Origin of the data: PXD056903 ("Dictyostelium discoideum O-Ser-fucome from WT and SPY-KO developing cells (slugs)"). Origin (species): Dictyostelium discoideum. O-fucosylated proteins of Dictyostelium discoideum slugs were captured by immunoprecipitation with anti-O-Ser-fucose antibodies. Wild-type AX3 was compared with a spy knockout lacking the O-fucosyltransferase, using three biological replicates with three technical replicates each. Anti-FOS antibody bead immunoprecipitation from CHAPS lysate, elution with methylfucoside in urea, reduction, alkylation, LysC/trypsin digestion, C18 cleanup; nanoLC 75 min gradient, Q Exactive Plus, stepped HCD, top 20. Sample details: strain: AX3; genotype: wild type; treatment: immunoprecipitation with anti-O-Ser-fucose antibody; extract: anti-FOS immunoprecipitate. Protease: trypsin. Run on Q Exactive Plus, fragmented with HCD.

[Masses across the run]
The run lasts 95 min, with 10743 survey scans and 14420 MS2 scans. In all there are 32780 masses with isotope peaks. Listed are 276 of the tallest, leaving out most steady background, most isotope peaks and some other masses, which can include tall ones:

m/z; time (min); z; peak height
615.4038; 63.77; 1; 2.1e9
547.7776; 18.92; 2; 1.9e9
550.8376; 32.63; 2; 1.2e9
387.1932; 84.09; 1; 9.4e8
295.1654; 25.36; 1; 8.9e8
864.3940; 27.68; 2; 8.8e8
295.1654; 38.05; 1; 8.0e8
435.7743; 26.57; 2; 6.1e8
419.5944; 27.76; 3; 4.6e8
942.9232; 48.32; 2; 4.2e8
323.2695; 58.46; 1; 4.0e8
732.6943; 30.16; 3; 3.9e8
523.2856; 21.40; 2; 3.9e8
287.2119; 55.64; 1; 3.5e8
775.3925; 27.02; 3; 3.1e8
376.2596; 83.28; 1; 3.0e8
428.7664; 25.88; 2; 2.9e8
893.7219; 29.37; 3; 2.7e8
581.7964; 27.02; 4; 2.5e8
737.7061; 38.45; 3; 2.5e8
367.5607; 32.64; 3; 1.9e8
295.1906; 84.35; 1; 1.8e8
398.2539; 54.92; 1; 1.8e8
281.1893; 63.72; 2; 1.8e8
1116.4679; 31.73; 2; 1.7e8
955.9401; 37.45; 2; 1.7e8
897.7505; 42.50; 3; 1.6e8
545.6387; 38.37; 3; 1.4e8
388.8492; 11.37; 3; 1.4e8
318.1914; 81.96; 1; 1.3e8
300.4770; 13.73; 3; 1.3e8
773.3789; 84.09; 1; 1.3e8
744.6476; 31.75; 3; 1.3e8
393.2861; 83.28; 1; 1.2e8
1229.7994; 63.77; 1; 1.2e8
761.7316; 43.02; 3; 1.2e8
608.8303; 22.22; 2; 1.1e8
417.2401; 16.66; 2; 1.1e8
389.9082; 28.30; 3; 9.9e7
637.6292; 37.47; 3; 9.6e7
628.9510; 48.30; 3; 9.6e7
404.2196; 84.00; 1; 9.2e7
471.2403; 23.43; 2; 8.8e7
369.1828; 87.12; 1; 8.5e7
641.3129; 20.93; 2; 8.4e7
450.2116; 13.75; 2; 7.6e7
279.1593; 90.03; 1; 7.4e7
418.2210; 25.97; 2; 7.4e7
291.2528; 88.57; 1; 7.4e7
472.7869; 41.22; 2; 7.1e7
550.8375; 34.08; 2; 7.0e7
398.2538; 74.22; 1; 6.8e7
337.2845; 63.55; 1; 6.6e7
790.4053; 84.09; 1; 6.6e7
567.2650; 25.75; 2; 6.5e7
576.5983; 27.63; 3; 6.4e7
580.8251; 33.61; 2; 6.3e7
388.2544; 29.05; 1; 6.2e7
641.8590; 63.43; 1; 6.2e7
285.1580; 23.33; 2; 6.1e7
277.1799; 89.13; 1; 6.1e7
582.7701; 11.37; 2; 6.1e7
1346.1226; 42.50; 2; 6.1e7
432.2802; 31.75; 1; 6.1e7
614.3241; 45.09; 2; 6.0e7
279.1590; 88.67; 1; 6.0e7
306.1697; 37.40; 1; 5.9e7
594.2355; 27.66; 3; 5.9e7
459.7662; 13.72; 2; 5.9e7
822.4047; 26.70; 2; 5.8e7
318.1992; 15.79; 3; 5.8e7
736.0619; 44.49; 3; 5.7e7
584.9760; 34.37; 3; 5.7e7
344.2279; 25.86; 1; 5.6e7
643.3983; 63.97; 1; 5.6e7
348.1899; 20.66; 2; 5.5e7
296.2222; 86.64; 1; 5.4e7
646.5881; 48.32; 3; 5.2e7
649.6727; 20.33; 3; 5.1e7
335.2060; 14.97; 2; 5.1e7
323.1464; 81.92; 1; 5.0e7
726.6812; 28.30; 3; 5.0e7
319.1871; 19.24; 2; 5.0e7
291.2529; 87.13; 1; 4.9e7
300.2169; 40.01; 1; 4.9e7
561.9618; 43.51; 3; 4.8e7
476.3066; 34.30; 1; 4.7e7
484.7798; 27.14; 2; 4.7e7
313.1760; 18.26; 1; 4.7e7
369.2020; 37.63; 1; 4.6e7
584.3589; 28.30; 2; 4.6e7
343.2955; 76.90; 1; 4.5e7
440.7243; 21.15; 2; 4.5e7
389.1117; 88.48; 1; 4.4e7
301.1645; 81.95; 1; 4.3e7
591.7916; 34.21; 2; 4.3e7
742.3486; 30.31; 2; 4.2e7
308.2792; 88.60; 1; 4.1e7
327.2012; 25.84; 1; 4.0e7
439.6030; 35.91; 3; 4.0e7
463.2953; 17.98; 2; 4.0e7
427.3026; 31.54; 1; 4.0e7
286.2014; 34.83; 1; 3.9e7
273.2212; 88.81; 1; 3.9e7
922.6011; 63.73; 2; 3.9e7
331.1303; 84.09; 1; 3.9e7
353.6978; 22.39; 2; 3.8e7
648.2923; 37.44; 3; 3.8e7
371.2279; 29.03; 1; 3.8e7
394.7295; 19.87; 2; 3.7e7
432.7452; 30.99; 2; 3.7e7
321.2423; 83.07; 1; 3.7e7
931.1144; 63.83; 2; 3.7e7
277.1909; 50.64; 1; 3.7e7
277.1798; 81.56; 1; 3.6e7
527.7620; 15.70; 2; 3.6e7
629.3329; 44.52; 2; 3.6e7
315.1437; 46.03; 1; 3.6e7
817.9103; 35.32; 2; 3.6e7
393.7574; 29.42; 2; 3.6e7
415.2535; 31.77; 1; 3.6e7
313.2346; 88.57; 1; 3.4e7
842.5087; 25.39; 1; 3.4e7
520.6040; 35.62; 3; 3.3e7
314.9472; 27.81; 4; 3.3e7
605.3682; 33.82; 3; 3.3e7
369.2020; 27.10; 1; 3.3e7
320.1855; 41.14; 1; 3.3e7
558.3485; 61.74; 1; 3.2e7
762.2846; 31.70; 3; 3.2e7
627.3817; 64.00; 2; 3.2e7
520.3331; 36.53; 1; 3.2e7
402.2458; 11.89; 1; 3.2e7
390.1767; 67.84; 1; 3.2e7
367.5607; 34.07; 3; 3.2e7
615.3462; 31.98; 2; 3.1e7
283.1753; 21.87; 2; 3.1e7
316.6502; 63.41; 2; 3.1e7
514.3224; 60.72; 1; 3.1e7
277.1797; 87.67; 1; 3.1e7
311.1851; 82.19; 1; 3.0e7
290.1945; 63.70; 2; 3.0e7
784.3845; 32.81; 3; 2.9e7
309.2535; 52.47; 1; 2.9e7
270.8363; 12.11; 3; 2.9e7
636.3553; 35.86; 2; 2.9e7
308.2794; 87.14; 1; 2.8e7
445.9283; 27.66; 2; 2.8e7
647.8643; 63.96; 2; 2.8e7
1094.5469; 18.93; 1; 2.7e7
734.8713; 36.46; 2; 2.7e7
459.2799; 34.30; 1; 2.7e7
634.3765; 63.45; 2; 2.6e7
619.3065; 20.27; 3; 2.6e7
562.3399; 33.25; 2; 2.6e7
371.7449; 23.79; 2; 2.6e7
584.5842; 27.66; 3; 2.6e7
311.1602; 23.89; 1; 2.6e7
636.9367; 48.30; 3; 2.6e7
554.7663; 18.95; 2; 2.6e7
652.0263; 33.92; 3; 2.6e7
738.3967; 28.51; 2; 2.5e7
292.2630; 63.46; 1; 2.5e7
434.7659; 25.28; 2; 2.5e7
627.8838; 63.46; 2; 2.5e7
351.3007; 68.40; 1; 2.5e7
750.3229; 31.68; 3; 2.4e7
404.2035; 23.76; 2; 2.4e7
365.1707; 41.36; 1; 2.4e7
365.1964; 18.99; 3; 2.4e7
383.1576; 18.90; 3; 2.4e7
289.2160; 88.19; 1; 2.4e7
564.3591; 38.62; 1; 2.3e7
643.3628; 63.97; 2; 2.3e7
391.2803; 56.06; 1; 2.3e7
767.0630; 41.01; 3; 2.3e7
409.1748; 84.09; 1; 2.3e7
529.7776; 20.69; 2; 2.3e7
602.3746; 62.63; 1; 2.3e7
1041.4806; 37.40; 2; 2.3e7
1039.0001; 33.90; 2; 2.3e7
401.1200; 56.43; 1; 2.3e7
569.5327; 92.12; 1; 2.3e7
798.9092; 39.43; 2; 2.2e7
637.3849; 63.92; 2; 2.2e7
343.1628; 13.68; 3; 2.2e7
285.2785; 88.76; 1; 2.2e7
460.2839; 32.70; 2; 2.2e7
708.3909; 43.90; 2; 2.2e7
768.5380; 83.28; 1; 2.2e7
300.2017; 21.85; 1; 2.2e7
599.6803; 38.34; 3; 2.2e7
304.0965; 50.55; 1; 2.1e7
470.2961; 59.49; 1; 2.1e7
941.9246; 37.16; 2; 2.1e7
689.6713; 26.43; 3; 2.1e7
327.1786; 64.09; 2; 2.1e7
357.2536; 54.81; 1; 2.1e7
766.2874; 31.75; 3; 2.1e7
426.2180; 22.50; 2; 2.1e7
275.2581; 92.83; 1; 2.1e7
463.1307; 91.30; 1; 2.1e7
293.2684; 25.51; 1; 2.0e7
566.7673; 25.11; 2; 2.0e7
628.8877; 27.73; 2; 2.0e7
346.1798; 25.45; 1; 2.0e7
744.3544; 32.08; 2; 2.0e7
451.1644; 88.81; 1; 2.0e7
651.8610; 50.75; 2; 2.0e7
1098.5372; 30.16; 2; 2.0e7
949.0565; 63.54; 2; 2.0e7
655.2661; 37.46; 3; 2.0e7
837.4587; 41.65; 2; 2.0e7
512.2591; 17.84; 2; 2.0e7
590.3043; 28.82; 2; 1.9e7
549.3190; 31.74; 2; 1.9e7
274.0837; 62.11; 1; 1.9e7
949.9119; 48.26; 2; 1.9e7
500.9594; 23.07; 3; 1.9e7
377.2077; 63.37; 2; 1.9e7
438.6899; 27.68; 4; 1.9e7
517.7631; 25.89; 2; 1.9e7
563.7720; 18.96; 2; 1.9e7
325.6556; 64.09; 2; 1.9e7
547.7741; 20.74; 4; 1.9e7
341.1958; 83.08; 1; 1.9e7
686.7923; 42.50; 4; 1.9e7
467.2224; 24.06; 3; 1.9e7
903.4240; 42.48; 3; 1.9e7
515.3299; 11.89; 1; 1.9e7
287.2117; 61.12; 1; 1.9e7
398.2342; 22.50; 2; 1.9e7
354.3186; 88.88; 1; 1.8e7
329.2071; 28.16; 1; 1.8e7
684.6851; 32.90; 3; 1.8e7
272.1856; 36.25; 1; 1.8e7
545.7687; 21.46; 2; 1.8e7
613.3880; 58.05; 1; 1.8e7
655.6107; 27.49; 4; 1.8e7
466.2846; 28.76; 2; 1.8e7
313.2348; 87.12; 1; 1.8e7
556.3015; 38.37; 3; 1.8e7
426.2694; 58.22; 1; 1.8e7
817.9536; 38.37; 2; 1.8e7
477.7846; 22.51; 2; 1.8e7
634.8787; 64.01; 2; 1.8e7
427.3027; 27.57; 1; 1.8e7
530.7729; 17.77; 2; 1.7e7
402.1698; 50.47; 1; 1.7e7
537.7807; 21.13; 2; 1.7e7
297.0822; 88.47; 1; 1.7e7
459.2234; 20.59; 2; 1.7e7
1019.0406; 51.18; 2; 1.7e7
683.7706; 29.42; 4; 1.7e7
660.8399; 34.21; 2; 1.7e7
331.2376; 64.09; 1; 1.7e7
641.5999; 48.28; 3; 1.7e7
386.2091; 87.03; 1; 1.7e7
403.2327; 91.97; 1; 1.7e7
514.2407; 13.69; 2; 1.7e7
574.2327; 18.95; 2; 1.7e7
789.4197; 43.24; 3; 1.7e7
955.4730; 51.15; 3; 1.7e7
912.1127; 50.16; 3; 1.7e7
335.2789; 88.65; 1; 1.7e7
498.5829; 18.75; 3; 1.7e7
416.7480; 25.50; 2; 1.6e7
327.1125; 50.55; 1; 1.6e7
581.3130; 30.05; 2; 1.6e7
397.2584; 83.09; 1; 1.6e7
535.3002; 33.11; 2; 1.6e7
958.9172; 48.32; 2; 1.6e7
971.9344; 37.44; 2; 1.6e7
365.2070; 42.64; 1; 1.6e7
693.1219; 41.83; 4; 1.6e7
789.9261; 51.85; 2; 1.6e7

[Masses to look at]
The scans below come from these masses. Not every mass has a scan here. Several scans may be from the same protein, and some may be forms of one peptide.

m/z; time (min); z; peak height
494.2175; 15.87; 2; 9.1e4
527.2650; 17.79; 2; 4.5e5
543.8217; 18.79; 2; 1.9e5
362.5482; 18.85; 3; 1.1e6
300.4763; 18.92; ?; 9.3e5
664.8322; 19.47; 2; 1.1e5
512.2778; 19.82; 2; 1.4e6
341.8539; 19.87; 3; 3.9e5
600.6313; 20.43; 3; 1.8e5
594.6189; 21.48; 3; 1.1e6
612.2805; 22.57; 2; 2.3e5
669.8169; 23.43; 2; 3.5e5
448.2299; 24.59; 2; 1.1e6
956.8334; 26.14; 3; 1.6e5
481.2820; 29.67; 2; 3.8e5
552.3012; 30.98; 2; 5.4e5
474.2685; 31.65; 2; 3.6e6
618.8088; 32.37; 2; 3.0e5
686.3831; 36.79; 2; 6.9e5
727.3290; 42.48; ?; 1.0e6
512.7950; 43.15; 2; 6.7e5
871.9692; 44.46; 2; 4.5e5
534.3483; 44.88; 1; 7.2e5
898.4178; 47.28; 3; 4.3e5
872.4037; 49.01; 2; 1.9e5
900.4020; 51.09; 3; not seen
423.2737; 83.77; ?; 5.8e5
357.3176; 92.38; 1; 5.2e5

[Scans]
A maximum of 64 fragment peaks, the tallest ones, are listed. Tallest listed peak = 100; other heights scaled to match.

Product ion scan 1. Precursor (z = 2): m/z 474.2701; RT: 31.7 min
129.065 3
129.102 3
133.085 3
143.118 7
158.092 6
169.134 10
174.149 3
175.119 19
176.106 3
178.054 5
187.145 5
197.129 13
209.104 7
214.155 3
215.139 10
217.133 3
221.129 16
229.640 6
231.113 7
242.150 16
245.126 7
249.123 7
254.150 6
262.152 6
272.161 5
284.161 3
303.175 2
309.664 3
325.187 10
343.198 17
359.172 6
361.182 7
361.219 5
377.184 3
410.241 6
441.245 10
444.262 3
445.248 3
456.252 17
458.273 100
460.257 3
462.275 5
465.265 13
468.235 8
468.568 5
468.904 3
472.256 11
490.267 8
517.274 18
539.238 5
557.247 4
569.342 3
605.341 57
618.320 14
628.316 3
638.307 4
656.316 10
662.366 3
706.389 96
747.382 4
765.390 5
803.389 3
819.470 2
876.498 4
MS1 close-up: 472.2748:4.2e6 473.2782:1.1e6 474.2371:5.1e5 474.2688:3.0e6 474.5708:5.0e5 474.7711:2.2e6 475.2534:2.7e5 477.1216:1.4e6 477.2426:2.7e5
Ranking:
- AGITFPVSR (confidence 0.99)
Protein: Histone H2AX (H2AX, Q54WG6)
Fragment matches: 458.27 -> y4, 706.39 -> y6, 605.34 -> y5, 175.12 -> y1, 343.20 -> b4, 221.13 -> y4-NH3 2+, 242.15 -> b3, 197.13 -> internal PV, 465.27 -> precursor-H2O 2+, 472.26 -> b5-H2O, 441.25 -> y4-NH3, 169.13 -> internal PV-CO, 325.19 -> b4-H2O, 215.14 -> internal IT, 490.27 -> b5, 245.13 -> y2-NH3, 231.11 -> internal TF-H2O, 249.12 -> internal TF, 229.64 -> y4 2+, 262.15 -> y2, 254.15 -> internal GIT-H2O, 158.09 -> y1-NH3, 410.24 -> y7 2+, 462.28 -> a5, 187.15 -> internal IT-CO, 272.16 -> internal GIT, 361.22 -> y3, 876.50 -> y8, 214.16 -> a3, 129.07 -> b2, 284.16 -> internal PVS, 445.25 -> internal TFPV, 303.18 -> y5 2+, 819.47 -> y7

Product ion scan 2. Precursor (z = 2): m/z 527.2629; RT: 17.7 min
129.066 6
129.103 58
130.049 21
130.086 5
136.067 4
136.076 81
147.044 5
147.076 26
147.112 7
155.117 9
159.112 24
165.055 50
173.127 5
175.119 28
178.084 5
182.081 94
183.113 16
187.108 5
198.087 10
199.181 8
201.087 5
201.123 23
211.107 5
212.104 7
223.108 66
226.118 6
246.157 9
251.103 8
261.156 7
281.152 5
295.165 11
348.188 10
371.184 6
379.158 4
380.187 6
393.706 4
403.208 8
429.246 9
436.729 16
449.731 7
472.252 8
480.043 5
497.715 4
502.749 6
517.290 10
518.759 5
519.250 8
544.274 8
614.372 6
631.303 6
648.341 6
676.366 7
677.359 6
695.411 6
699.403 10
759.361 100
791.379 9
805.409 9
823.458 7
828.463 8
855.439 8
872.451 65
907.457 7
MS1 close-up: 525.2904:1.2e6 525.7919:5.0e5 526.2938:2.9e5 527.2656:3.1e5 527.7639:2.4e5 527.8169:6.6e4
Ranking:
- KAAEGSSQIY (confidence 0.50)
Protein: Histone H2AX (H2AX, Q54WG6), if the peptide is right
Fragment matches: 759.36 -> b8, 182.08 -> y1, 136.08 -> imm Y, 872.45 -> b9, 436.73 -> b9 2+, 183.11 -> b2-NH3, 295.17 -> y2, 544.27 -> b6, 631.30 -> b7, 371.18 -> b8-H2O 2+, 380.19 -> b8 2+, 518.76 -> precursor-NH3 2+, 201.09 -> internal AE

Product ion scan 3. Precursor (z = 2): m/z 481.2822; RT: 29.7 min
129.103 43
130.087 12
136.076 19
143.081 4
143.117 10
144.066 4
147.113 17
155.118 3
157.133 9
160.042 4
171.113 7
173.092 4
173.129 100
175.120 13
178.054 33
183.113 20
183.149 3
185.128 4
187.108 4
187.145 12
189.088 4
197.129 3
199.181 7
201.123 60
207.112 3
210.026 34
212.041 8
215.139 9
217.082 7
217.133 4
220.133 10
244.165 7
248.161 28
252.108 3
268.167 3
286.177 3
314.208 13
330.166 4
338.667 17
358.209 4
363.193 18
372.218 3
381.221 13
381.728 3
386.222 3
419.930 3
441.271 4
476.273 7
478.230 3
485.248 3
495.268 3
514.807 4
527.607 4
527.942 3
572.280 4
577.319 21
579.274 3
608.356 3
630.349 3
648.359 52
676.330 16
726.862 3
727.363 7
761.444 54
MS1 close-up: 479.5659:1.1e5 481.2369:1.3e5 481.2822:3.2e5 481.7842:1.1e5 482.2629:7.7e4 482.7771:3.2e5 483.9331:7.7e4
Ranking:
- SLIATIDTK (confidence 0.99)
Protein: Eukaryotic peptide chain release factor GTP-binding subunit (erf3, Q7YZN9)
Fragment matches: 173.13 -> a2, 201.12 -> b2, 761.44 -> y7, 648.36 -> y6, 129.10 -> y1-H2O, 248.16 -> y2, 577.32 -> y5, 183.11 -> b2-H2O, 363.19 -> y3, 147.11 -> y1, 314.21 -> b3, 381.22 -> y7 2+, 130.09 -> y1-NH3, 187.15 -> internal TI-CO, 157.13 -> internal IA-CO, 215.14 -> internal TI, 476.27 -> y4, 217.08 -> internal DT, 185.13 -> internal IA, 173.09 -> internal AT, 330.17 -> internal TID, 189.09 -> internal DT-CO, 630.35 -> y6-H2O, 372.22 -> y7-H2O 2+, 268.17 -> internal IAT-H2O, 197.13 -> internal TI-H2O, 286.18 -> internal IAT

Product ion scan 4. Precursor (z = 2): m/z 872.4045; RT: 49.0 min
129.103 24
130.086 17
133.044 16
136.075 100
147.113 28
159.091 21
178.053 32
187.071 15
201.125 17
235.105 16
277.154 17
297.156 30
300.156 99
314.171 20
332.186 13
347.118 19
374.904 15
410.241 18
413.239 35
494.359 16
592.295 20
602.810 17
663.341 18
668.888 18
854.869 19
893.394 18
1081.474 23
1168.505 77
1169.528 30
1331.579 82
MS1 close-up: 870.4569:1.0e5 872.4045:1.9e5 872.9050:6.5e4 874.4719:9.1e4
Ranking:
- ADILYSSTWDC[+57.0215]WVK (confidence 0.99)
Protein: Mitochondrial substrate carrier family protein ancA (ancA, O97470)
Fragment matches: 136.08 -> imm Y, 300.16 -> b3, 1331.58 -> y10, 1168.51 -> y9, 413.24 -> b4, 147.11 -> y1, 129.10 -> y1-H2O, 1081.47 -> y8, 159.09 -> imm W, 592.30 -> y4, 347.12 -> internal C[+57.0215]W, 663.34 -> b6, 893.39 -> y6, 130.09 -> y1-NH3, 277.15 -> internal LY, 133.04 -> imm C(cam), 187.07 -> b2

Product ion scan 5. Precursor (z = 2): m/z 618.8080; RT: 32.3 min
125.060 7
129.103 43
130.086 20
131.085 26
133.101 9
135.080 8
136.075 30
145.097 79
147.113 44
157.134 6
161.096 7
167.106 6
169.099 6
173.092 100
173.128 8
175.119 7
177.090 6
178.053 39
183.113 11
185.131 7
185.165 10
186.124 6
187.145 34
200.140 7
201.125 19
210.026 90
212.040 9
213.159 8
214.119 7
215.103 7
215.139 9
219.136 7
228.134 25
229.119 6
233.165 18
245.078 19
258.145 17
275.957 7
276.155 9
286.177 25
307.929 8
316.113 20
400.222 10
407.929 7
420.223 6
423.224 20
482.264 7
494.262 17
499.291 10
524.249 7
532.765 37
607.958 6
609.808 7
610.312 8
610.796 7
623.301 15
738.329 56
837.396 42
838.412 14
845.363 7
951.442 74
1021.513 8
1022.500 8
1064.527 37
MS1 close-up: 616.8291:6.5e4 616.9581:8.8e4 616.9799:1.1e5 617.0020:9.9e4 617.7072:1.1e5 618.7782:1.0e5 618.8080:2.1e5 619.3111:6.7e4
Ranking:
- TALNVDEAFEK (confidence 0.99)
Protein: Ras-related protein Rab-2B (rab2B, Q559X6)
Fragment matches: 173.09 -> b2, 145.10 -> a2, 951.44 -> y8, 738.33 -> y6, 147.11 -> y1, 129.10 -> y1-H2O, 837.40 -> y7, 1064.53 -> y9, 532.77 -> y9 2+, 228.13 -> internal LN, 286.18 -> b3, 316.11 -> internal DEA, 423.22 -> y3, 130.09 -> y1-NH3, 245.08 -> internal DE, 494.26 -> y4, 258.15 -> y2-H2O, 623.30 -> y5, 400.22 -> b4, 499.29 -> b5, 276.16 -> y2, 610.31 -> precursor-H2O 2+ isotope, 215.10 -> internal VD, 482.26 -> b5-NH3, 609.81 -> precursor-H2O 2+, 524.25 -> y9-NH3 2+, 214.12 -> internal NV, 200.14 -> internal LN-CO, 186.12 -> internal NV-CO

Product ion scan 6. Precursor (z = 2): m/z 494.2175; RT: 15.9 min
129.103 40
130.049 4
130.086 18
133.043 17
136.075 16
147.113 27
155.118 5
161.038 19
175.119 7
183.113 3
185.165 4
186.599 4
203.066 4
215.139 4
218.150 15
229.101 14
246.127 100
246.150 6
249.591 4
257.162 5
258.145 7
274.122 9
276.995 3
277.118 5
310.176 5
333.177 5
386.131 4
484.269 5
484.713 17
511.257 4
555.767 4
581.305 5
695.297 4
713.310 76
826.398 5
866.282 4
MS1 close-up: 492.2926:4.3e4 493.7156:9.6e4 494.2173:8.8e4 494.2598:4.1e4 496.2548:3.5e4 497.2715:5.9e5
Ranking:
- C[+57.0215]ISDNSYK isolated at M+1 (confidence 0.99)
Protein: Uncharacterized protein (DDB_G0268640, Q55F46)
Fragment matches: 246.13 -> a2, 713.31 -> y6, 129.10 -> y1-H2O, 147.11 -> y1, 130.09 -> y1-NH3, 484.71 -> precursor-H2O 2+, 133.04 -> a1, 136.08 -> imm Y, 274.12 -> b2, 310.18 -> y2, 826.40 -> y7, 511.26 -> y4, 203.07 -> internal SD, 695.30 -> y6-H2O

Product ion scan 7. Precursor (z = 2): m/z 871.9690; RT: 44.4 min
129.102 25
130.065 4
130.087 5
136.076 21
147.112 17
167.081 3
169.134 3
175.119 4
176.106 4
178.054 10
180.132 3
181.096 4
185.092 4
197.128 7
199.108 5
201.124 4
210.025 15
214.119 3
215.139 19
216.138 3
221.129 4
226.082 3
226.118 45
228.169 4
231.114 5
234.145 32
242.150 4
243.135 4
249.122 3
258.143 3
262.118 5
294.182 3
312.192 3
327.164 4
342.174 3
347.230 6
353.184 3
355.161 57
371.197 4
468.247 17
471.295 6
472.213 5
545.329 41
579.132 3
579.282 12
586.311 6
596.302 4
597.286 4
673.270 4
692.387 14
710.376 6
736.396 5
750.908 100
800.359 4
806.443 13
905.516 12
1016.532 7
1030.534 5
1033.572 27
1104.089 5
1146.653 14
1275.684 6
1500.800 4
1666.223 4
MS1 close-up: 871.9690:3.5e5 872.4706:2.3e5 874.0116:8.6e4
Ranking:
- ELPQEIQVNFPTISK (confidence 0.99)
Protein: Charged multivesicular body protein 4 (chmp4, Q86H98)
Fragment matches: 750.91 -> y13 2+, 355.16 -> internal PQE, 226.12 -> internal PQ, 545.33 -> y5, 234.15 -> y2, 1033.57 -> y9, 129.10 -> y1-H2O, 215.14 -> a2, 147.11 -> y1, 468.25 -> b4, 1146.65 -> y10, 692.39 -> y6, 806.44 -> y7, 905.52 -> y8, 579.28 -> b5-H2O, 1016.53 -> y9-NH3, 1275.68 -> y11, 710.38 -> b6, 347.23 -> y3, 130.09 -> y1-NH3, 199.11 -> internal PT, 262.12 -> internal NF, 597.29 -> b5, 181.10 -> internal PT-H2O, 201.12 -> internal IS, 596.30 -> internal PQEIQ, 242.15 -> internal IQ, 243.14 -> b2, 1500.80 -> y13, 216.14 -> y2-H2O, 214.12 -> internal VN, 312.19 -> a3

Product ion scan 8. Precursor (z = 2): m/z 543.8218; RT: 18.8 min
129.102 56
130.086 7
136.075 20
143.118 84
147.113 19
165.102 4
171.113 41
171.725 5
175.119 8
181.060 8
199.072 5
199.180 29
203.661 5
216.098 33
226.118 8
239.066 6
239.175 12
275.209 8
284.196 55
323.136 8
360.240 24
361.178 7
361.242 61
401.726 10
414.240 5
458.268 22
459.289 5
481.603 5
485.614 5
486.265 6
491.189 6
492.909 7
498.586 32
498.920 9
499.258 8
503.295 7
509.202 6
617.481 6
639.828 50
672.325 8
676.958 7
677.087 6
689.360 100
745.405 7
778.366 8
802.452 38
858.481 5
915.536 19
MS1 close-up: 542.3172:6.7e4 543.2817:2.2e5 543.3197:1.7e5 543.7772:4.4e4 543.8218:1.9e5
Ranking:
- GILLGENNKK isolated at M+1 (confidence 0.99)
Protein: Mitochondrial substrate carrier family protein ancA (ancA, O97470)
Fragment matches: 689.36 -> y6, 143.12 -> a2, 129.10 -> y1-H2O, 284.20 -> b3, 171.11 -> b2, 802.45 -> y7, 458.27 -> y8 2+, 147.11 -> y1, 915.54 -> y8, 401.73 -> y7 2+, 275.21 -> y2, 503.30 -> y4, 130.09 -> y1-NH3, 486.27 -> y4-NH3

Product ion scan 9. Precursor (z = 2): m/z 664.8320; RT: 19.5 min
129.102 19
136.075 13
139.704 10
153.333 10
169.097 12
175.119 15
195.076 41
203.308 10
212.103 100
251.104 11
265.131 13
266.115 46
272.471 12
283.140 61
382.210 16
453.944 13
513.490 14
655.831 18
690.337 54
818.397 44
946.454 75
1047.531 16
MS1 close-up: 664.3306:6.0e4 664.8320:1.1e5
Ranking:
- NPAVQQGAMNAAR isolated at M+1 (confidence 0.99)
Protein: BAR domain-containing protein (DDB_G0287257, Q54KM5)
Fragment matches: 212.10 -> b2, 946.45 -> y9, 283.14 -> b3, 690.34 -> y7, 266.12 -> b3-NH3, 818.40 -> y8, 195.08 -> b2-NH3, 382.21 -> b4, 175.12 -> y1, 265.13 -> b3-H2O, 169.10 -> internal PA

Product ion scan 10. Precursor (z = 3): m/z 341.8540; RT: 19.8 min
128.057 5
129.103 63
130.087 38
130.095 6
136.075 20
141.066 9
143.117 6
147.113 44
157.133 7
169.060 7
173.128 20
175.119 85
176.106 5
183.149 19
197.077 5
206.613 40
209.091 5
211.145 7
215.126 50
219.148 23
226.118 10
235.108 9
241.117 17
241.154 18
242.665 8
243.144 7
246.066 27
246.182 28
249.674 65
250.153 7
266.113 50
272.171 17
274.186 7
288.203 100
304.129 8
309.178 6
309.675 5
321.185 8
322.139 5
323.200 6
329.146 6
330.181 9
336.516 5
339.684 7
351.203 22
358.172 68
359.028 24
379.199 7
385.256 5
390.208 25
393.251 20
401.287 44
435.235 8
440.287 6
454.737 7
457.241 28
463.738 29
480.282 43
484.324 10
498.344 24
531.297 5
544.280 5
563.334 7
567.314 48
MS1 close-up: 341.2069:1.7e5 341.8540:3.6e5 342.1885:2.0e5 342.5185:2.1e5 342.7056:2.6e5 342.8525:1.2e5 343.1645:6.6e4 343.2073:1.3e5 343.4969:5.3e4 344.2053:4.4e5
Ranking:
- KNDVSSFVK (confidence 0.99)
Protein: Mitochondrial substrate carrier family protein ancA (ancA, O97470)
Fragment matches: 358.17 -> b3, 129.10 -> y1-H2O, 567.31 -> y5, 147.11 -> y1, 480.28 -> y4, 130.09 -> y1-NH3, 457.24 -> b4, 246.18 -> y2, 393.25 -> y3, 226.12 -> b2-NH3, 330.18 -> a3, 304.13 -> internal SSF-H2O, 243.14 -> b2, 329.15 -> internal NDV, 322.14 -> internal SSF, 544.28 -> b5

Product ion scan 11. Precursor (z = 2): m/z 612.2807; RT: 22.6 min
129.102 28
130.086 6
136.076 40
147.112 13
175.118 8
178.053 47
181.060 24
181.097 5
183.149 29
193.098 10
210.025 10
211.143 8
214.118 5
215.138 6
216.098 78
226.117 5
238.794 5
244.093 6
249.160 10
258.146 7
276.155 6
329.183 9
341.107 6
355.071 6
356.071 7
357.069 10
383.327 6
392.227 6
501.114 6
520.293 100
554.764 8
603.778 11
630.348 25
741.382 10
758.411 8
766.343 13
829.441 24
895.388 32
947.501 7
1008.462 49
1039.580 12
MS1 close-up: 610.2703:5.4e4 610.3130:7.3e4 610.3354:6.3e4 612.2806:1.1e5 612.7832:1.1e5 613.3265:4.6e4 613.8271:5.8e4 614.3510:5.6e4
Ranking:
- SQIENDFNEK (confidence 0.99)
Protein: Biogenesis of lysosome-related organelles complex 1 subunit 5 (bloc1s5, Q54TC6)
Fragment matches: 216.10 -> b2, 1008.46 -> y8, 895.39 -> y7, 129.10 -> y1-H2O, 766.34 -> y6, 147.11 -> y1, 603.78 -> precursor-NH3 2+, 329.18 -> b3, 258.15 -> y2-H2O, 130.09 -> y1-NH3, 276.16 -> y2

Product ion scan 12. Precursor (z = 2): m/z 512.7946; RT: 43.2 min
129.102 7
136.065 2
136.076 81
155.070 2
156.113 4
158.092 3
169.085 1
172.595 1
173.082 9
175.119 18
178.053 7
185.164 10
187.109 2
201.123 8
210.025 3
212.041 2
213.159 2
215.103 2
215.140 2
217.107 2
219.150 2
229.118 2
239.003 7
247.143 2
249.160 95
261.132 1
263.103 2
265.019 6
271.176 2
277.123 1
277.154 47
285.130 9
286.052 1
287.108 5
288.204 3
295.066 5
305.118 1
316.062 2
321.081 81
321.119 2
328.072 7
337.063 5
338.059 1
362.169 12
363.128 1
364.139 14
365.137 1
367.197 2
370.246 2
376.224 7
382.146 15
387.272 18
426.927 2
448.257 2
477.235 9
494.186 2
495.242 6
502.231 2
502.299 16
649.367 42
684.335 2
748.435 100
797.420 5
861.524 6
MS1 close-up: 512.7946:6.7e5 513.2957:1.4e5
Ranking:
- YIVFDVIR (confidence 0.99)
Protein: Transcription initiation factor IIA subunit 1 (gtf2a1, Q54G80)
Fragment matches: 748.44 -> y6, 249.16 -> a2, 136.08 -> imm Y, 277.15 -> b2, 649.37 -> y5, 175.12 -> y1, 387.27 -> y3, 502.30 -> y4, 362.17 -> internal VFD, 185.16 -> internal IV-CO, 376.22 -> b3, 861.52 -> y7, 158.09 -> y1-NH3, 288.20 -> y2, 219.15 -> internal VF-CO, 271.18 -> y2-NH3, 213.16 -> internal IV, 263.10 -> internal FD, 215.10 -> internal DV, 247.14 -> internal VF, 370.25 -> y3-NH3, 187.11 -> internal DV-CO

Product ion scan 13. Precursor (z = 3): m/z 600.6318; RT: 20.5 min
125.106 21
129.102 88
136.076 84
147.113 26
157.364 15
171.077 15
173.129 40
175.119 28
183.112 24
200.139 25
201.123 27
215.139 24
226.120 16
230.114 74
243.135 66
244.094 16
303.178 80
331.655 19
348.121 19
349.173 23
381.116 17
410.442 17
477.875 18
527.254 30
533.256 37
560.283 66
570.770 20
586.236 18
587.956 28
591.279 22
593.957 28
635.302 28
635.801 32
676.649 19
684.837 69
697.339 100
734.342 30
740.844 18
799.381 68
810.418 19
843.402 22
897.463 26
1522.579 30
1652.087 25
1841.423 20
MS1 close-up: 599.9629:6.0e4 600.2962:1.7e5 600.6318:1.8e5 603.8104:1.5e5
Ranking:
- LSTQVENESIHQEQR isolated at M+2 (confidence 0.99)
Protein: Biogenesis of lysosome-related organelles complex 1 subunit 5 (bloc1s5, Q54TC6)
Fragment matches: 697.34 -> y5, 303.18 -> y2, 230.11 -> internal TQ, 684.84 -> y11 2+, 799.38 -> y13 2+, 560.28 -> y4, 173.13 -> a2, 533.26 -> y13 3+, 635.80 -> y10 2+ isotope, 635.30 -> y10 2+, 175.12 -> y1, 593.96 -> precursor-H2O 3+, 201.12 -> b2, 897.46 -> y7, 183.11 -> b2-H2O, 349.17 -> y5 2+, 570.77 -> y9 2+, 810.42 -> y6, 244.09 -> internal EN

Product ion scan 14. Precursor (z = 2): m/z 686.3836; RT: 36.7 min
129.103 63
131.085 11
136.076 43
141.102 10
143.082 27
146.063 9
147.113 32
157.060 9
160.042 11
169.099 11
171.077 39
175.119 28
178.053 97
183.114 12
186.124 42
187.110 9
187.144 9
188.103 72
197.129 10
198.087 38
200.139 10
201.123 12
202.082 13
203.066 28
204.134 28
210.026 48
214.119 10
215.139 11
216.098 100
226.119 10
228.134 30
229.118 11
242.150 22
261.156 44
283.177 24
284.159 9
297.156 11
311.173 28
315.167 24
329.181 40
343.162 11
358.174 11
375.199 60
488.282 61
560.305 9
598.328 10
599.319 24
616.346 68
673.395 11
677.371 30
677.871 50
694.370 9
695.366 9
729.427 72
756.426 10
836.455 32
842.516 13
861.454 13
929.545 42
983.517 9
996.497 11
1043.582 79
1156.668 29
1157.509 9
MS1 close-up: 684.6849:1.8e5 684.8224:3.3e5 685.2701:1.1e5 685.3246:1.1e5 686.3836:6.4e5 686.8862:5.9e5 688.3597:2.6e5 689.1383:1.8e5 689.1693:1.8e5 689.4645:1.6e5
Ranking:
- NTLNSLIQLNNK (confidence 0.99)
Protein: Transcription initiation factor IIA subunit 1 (gtf2a1, Q54G80)
Fragment matches: 216.10 -> b2, 1043.58 -> y9, 729.43 -> y6, 188.10 -> a2, 616.35 -> y5, 129.10 -> y1-H2O, 488.28 -> y4, 375.20 -> y3, 677.87 -> precursor-NH3 2+, 261.16 -> y2, 929.55 -> y8, 329.18 -> b3, 198.09 -> b2-H2O, 147.11 -> y1, 228.13 -> internal LN, 677.37 -> precursor-H2O 2+, 1156.67 -> y10, 311.17 -> b3-H2O, 599.32 -> y5-NH3, 315.17 -> internal LNS, 242.15 -> internal IQ, 842.52 -> y7, 202.08 -> internal NS, 201.12 -> internal SL, 183.11 -> internal SL-H2O, 358.17 -> y3-NH3, 297.16 -> internal LNS-H2O, 215.14 -> internal TL, 756.43 -> b7, 197.13 -> internal TL-H2O, 200.14 -> internal LN-CO, 187.14 -> internal TL-CO

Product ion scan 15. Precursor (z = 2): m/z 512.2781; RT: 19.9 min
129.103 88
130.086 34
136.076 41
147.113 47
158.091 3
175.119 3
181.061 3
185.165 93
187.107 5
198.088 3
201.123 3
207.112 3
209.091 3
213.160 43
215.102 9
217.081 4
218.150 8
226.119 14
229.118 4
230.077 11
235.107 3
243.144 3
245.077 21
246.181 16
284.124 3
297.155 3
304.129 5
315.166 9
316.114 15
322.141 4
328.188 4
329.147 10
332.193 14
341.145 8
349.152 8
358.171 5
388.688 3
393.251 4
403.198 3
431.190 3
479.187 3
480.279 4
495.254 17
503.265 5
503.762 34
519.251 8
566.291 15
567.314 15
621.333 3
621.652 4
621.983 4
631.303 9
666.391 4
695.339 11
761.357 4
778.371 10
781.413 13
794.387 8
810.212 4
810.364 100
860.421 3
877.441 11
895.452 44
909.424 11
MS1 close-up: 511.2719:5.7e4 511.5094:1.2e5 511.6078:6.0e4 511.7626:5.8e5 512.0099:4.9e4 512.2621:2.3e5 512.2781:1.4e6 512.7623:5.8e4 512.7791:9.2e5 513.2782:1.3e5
The same neutral mass as scan 10, in a different charge state and at about the same time. Recurring here: that scan's b2, b3, y1, y2, y3, y4 and y5.
Ranking:
- KNDVSSFVK (confidence 0.99)
Protein: Mitochondrial substrate carrier family protein ancA (ancA, O97470)
Fragment matches: 129.10 -> y1-H2O, 147.11 -> y1, 895.45 -> y8, 130.09 -> y1-NH3, 503.76 -> precursor-NH3 2+, 246.18 -> y2, 567.31 -> y5, 226.12 -> b2-NH3, 781.41 -> y7, 877.44 -> b8, 329.15 -> internal NDV, 778.37 -> b7, 631.30 -> b6, 341.15 -> b3-NH3, 358.17 -> b3, 503.27 -> precursor-H2O 2+, 304.13 -> internal SSF-H2O, 393.25 -> y3, 480.28 -> y4, 761.36 -> b7-NH3, 322.14 -> internal SSF, 243.14 -> b2, 860.42 -> b8-NH3
Looks chimeric with: LVDEAYNAK, charge 2, m/z 511.76; its peaks: 213.16 -> b2, 218.15 -> y2, 328.19 -> b3, 332.19 -> y3, 495.25 -> y4, 566.29 -> y5, 695.34 -> y6, 810.36 -> y7

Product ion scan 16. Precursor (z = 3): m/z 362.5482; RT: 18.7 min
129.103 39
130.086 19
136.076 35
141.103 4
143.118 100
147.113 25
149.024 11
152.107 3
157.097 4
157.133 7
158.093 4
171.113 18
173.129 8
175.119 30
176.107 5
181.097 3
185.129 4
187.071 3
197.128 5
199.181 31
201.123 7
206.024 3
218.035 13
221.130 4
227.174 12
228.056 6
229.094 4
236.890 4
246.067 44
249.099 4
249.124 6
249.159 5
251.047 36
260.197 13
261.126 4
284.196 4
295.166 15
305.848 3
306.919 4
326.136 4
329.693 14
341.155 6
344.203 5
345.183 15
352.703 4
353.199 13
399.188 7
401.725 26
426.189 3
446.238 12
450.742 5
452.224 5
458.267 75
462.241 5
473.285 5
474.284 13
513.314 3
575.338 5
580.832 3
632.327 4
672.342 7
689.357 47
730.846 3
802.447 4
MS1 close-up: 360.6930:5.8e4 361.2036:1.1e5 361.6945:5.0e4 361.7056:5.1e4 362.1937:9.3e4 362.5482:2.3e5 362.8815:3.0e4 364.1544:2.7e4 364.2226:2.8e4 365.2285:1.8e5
Ranking:
- GILLGENNKK (confidence 0.98)
Protein: Mitochondrial substrate carrier family protein ancA (ancA, O97470)
Fragment matches: 143.12 -> a2, 458.27 -> y8 2+, 689.36 -> y6, 129.10 -> y1-H2O, 199.18 -> internal IL-CO, 401.73 -> y7 2+, 147.11 -> y1, 130.09 -> y1-NH3, 171.11 -> b2, 345.18 -> y6 2+, 227.17 -> internal IL, 284.20 -> b3, 229.09 -> internal NN, 802.45 -> y7, 187.07 -> internal GE, 305.85 -> y8 3+

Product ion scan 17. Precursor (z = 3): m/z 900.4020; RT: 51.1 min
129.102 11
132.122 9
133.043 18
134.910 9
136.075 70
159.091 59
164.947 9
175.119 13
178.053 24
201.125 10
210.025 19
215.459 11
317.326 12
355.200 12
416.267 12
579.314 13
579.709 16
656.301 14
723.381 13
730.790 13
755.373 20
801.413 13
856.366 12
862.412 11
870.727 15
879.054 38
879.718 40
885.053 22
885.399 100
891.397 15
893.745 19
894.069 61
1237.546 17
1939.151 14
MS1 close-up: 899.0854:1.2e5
Ranking: unknown

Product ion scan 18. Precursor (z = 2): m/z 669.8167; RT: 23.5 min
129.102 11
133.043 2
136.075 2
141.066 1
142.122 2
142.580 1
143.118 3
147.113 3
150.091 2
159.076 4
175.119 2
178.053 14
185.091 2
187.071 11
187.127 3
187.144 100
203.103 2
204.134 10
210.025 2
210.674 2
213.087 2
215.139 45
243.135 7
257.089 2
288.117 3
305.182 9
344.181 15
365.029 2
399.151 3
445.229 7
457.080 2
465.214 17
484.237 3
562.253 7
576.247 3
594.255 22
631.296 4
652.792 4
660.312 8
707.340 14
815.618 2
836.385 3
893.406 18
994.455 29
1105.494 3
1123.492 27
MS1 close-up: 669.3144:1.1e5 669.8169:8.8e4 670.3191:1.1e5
Ranking:
- TLETGEIEC[+57.0215]TGK isolated at M+1 (confidence 0.99)
Protein: Uncharacterized protein (DDB_G0268640, Q55F46)
Fragment matches: 187.14 -> a2, 215.14 -> b2, 994.46 -> y9, 1123.49 -> y10, 594.26 -> y5, 893.41 -> y8, 465.21 -> y4, 344.18 -> b3, 707.34 -> y6, 129.10 -> y1-H2O, 187.07 -> internal GE, 204.13 -> y2, 305.18 -> y3, 660.31 -> precursor-H2O 2+, 243.14 -> internal LE, 562.25 -> y10 2+, 445.23 -> b4, 631.30 -> b6, 159.08 -> internal TG, 1105.49 -> y10-H2O, 836.39 -> y7, 147.11 -> y1, 288.12 -> internal ETG, 576.25 -> y5-H2O, 484.24 -> b5-H2O, 133.04 -> imm C(cam), 141.07 -> internal TG-H2O

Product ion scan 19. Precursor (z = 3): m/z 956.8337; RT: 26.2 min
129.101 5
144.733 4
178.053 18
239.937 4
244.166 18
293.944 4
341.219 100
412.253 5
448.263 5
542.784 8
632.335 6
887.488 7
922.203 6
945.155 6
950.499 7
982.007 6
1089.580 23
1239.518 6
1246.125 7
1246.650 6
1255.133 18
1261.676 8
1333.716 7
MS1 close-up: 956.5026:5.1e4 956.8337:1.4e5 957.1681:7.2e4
Ranking:
- KATTTAAATTTTAAATTATATTTTATTAPPK isolated at M+1 (confidence 0.60)
Protein: Calmodulin (DDB_G0291810, Q54E45), if the peptide is right
Fragment matches: 341.22 -> y3, 1089.58 -> y11, 1255.13 -> b28-H2O 2+, 244.17 -> y2, 1261.68 -> y13, 950.50 -> precursor-H2O 3+, 1333.72 -> b15, 887.49 -> y9, 982.01 -> b22-H2O 2+, 129.10 -> y1-H2O, 412.25 -> y4

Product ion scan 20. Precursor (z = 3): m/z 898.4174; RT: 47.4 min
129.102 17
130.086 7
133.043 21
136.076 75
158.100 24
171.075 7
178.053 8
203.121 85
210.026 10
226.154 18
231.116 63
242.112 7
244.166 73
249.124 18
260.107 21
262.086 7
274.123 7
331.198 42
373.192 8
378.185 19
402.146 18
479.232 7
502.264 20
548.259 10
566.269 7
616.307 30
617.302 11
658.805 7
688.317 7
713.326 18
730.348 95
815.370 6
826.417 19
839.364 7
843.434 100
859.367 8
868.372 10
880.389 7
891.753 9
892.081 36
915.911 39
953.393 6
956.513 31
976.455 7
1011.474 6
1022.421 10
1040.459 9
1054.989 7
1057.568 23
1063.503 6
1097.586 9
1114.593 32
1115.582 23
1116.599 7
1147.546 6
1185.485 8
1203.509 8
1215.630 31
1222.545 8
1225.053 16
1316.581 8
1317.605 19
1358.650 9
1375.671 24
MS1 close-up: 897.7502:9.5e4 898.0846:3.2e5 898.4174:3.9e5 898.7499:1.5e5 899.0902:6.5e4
Ranking: unidentified

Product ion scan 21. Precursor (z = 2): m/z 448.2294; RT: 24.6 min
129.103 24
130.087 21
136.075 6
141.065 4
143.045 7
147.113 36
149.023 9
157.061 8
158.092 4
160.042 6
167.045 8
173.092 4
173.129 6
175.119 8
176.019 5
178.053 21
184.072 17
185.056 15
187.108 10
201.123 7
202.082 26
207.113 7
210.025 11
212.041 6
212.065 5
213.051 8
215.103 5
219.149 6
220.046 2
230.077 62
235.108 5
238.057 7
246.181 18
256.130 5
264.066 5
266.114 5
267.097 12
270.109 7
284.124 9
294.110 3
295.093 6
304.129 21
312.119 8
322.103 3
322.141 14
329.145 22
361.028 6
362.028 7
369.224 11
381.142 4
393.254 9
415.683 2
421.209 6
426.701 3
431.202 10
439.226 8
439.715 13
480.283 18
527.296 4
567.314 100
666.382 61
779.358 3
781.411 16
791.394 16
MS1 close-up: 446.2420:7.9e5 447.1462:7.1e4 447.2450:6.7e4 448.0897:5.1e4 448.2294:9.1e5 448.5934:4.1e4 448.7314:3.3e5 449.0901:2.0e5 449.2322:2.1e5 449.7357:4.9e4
Relative to scan 10, this peptide measures about 128.10 Da lighter. Shared peaks include scan 10's y1, y2, y3, y4 and y5. Shifted by that mass: scan 10's b3 to 230.08 (b2 here), b4 to 329.15 (b3 here).
Ranking:
- NDVSSFVK (confidence 0.99)
Protein: Mitochondrial substrate carrier family protein ancA (ancA, O97470)
Fragment matches: 567.31 -> y5, 230.08 -> b2, 666.38 -> y6, 147.11 -> y1, 202.08 -> a2, 129.10 -> y1-H2O, 329.15 -> b3, 130.09 -> y1-NH3, 304.13 -> internal SSF-H2O, 246.18 -> y2, 480.28 -> y4, 781.41 -> y7, 322.14 -> internal SSF, 439.72 -> precursor-NH3 2+, 187.11 -> internal VS, 393.25 -> y3, 213.05 -> b2-NH3, 312.12 -> b3-NH3, 439.23 -> precursor-H2O 2+, 207.11 -> internal SF-CO, 421.21 -> internal VSSF, 235.11 -> internal SF, 212.07 -> b2-H2O, 215.10 -> internal DV

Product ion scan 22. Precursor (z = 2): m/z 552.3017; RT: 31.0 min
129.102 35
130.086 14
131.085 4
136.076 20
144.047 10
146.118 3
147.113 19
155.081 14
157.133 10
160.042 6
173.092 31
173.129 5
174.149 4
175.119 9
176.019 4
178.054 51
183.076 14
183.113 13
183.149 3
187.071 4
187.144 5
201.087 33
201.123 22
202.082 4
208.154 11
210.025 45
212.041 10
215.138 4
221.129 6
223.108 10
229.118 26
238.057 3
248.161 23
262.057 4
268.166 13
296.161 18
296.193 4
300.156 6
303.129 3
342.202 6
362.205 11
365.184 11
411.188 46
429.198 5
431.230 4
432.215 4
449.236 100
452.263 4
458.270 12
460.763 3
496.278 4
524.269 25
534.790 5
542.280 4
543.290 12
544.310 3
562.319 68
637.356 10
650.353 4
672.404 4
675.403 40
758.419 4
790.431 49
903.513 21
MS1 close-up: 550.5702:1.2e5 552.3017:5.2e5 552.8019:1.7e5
Ranking:
- EALDLISNTK (confidence 0.99)
Protein: Calmodulin (DDB_G0291810, Q54E45)
Fragment matches: 449.24 -> y4, 562.32 -> y5, 790.43 -> y7, 411.19 -> b4-H2O, 675.40 -> y6, 129.10 -> y1-H2O, 201.09 -> b2, 173.09 -> a2, 229.12 -> internal LD, 524.27 -> b5-H2O, 248.16 -> y2, 201.12 -> internal IS, 903.51 -> y8, 147.11 -> y1, 296.16 -> b3-H2O, 130.09 -> y1-NH3, 183.08 -> b2-H2O, 183.11 -> internal IS-H2O, 543.29 -> precursor-H2O 2+, 362.21 -> y3, 637.36 -> b6-H2O, 342.20 -> internal LDL, 300.16 -> internal ALD, 173.13 -> internal IS-CO, 429.20 -> b4, 202.08 -> internal SN, 542.28 -> b5, 452.26 -> y8 2+, 544.31 -> y5-H2O, 303.13 -> internal SNT

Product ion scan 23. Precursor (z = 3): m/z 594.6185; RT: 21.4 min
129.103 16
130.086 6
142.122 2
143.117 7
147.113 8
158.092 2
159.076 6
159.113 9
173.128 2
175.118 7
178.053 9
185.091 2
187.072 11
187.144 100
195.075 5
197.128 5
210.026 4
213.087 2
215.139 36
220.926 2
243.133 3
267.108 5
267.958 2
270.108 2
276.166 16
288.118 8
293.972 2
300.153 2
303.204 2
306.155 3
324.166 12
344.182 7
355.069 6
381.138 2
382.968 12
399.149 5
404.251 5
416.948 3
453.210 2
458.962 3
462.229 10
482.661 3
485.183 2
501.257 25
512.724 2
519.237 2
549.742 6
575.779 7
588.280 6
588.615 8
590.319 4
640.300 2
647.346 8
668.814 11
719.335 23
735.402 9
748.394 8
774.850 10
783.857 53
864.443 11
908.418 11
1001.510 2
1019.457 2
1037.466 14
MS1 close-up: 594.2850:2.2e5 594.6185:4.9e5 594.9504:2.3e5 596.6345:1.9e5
Ranking:
- TLETGEIEC[+57.0215]TGKGETR isolated at M+1 (confidence 0.99)
Protein: Uncharacterized protein (DDB_G0268640, Q55F46)
Fragment matches: 187.14 -> a2, 783.86 -> y14 2+, 215.14 -> b2, 719.34 -> y13 2+, 276.17 -> y2, 1037.47 -> y9, 187.07 -> internal GE, 668.81 -> y12 2+, 908.42 -> y8, 462.23 -> y4, 774.85 -> y14-H2O 2+, 748.39 -> y7, 288.12 -> internal ETG, 588.62 -> precursor-H2O 3+ isotope, 647.35 -> y6, 175.12 -> y1, 344.18 -> b3, 575.78 -> y10 2+, 159.08 -> internal TG, 588.28 -> precursor-H2O 3+, 197.13 -> b2-H2O, 243.13 -> internal LE, 519.24 -> y9 2+, 270.11 -> internal ETG-H2O, 300.15 -> internal GEI, 640.30 -> y11 2+, 158.09 -> y1-NH3, 1019.46 -> y9-H2O

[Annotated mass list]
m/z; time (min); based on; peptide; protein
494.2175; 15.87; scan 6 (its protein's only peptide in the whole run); C[+57.0215]ISDNSYK isolated at M+1; Uncharacterized protein (Q55F46) (rests on one peptide)
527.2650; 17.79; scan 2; KAAEGSSQIY (only a guess); H2AX, if the peptide is right
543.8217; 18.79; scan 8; GILLGENNKK isolated at M+1; ancA
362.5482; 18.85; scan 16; GILLGENNKK; ancA
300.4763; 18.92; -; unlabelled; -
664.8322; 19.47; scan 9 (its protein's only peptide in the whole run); NPAVQQGAMNAAR isolated at M+1; BAR domain-containing protein (Q54KM5) (rests on one peptide)
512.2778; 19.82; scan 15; KNDVSSFVK; ancA
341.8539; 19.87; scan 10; KNDVSSFVK; ancA
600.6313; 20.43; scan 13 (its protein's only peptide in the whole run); LSTQVENESIHQEQR isolated at M+2; bloc1s5 (rests on one peptide)
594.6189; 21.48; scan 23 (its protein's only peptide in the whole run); TLETGEIEC[+57.0215]TGKGETR isolated at M+1; Uncharacterized protein (Q55F46) (rests on one peptide)
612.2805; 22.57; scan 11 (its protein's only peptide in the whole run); SQIENDFNEK; bloc1s5 (rests on one peptide)
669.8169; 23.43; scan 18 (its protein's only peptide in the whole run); TLETGEIEC[+57.0215]TGK isolated at M+1; Uncharacterized protein (Q55F46) (rests on one peptide)
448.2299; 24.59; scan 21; NDVSSFVK; ancA
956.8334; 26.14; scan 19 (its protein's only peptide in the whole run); KATTTAAATTTTAAATTATATTTTATTAPPK isolated at M+1 (uncertain); Calmodulin (Q54E45), if the peptide is right (rests on one peptide)
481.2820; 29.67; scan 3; SLIATIDTK; erf3
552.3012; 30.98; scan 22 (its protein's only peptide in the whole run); EALDLISNTK; Calmodulin (Q54E45) (rests on one peptide)
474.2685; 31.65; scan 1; AGITFPVSR; H2AX
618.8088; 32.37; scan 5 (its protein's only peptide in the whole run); TALNVDEAFEK; rab2B (rests on one peptide)
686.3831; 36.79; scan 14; NTLNSLIQLNNK; gtf2a1
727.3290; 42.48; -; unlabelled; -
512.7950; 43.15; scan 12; YIVFDVIR; gtf2a1
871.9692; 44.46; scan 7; ELPQEIQVNFPTISK; chmp4
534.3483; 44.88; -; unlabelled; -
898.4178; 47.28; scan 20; unlabelled; -
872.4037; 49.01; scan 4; ADILYSSTWDC[+57.0215]WVK; ancA
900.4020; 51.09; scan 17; unlabelled; -
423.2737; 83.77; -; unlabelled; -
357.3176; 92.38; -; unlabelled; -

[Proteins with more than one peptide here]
- Scans 4, 8, 10, 15, 16 and 21: 4 peptides of Mitochondrial substrate carrier family protein ancA (ancA, O97470). These scans cover residues 6-14, 202-211 and 249-262 of its 309 residues.
- Scans 6, 18 and 23: 3 peptides of Uncharacterized protein (DDB_G0268640, Q55F46). These scans cover residues 703-726 of its 784 residues.
- Scans 11 and 13: 2 peptides of Biogenesis of lysosome-related organelles complex 1 subunit 5 (bloc1s5, Q54TC6). These scans cover residues 96-110 and 137-146 of its 158 residues.
- Scans 12 and 14: 2 peptides of Transcription initiation factor IIA subunit 1 (gtf2a1, Q54G80). These scans cover residues 9-16 and 85-96 of its 310 residues.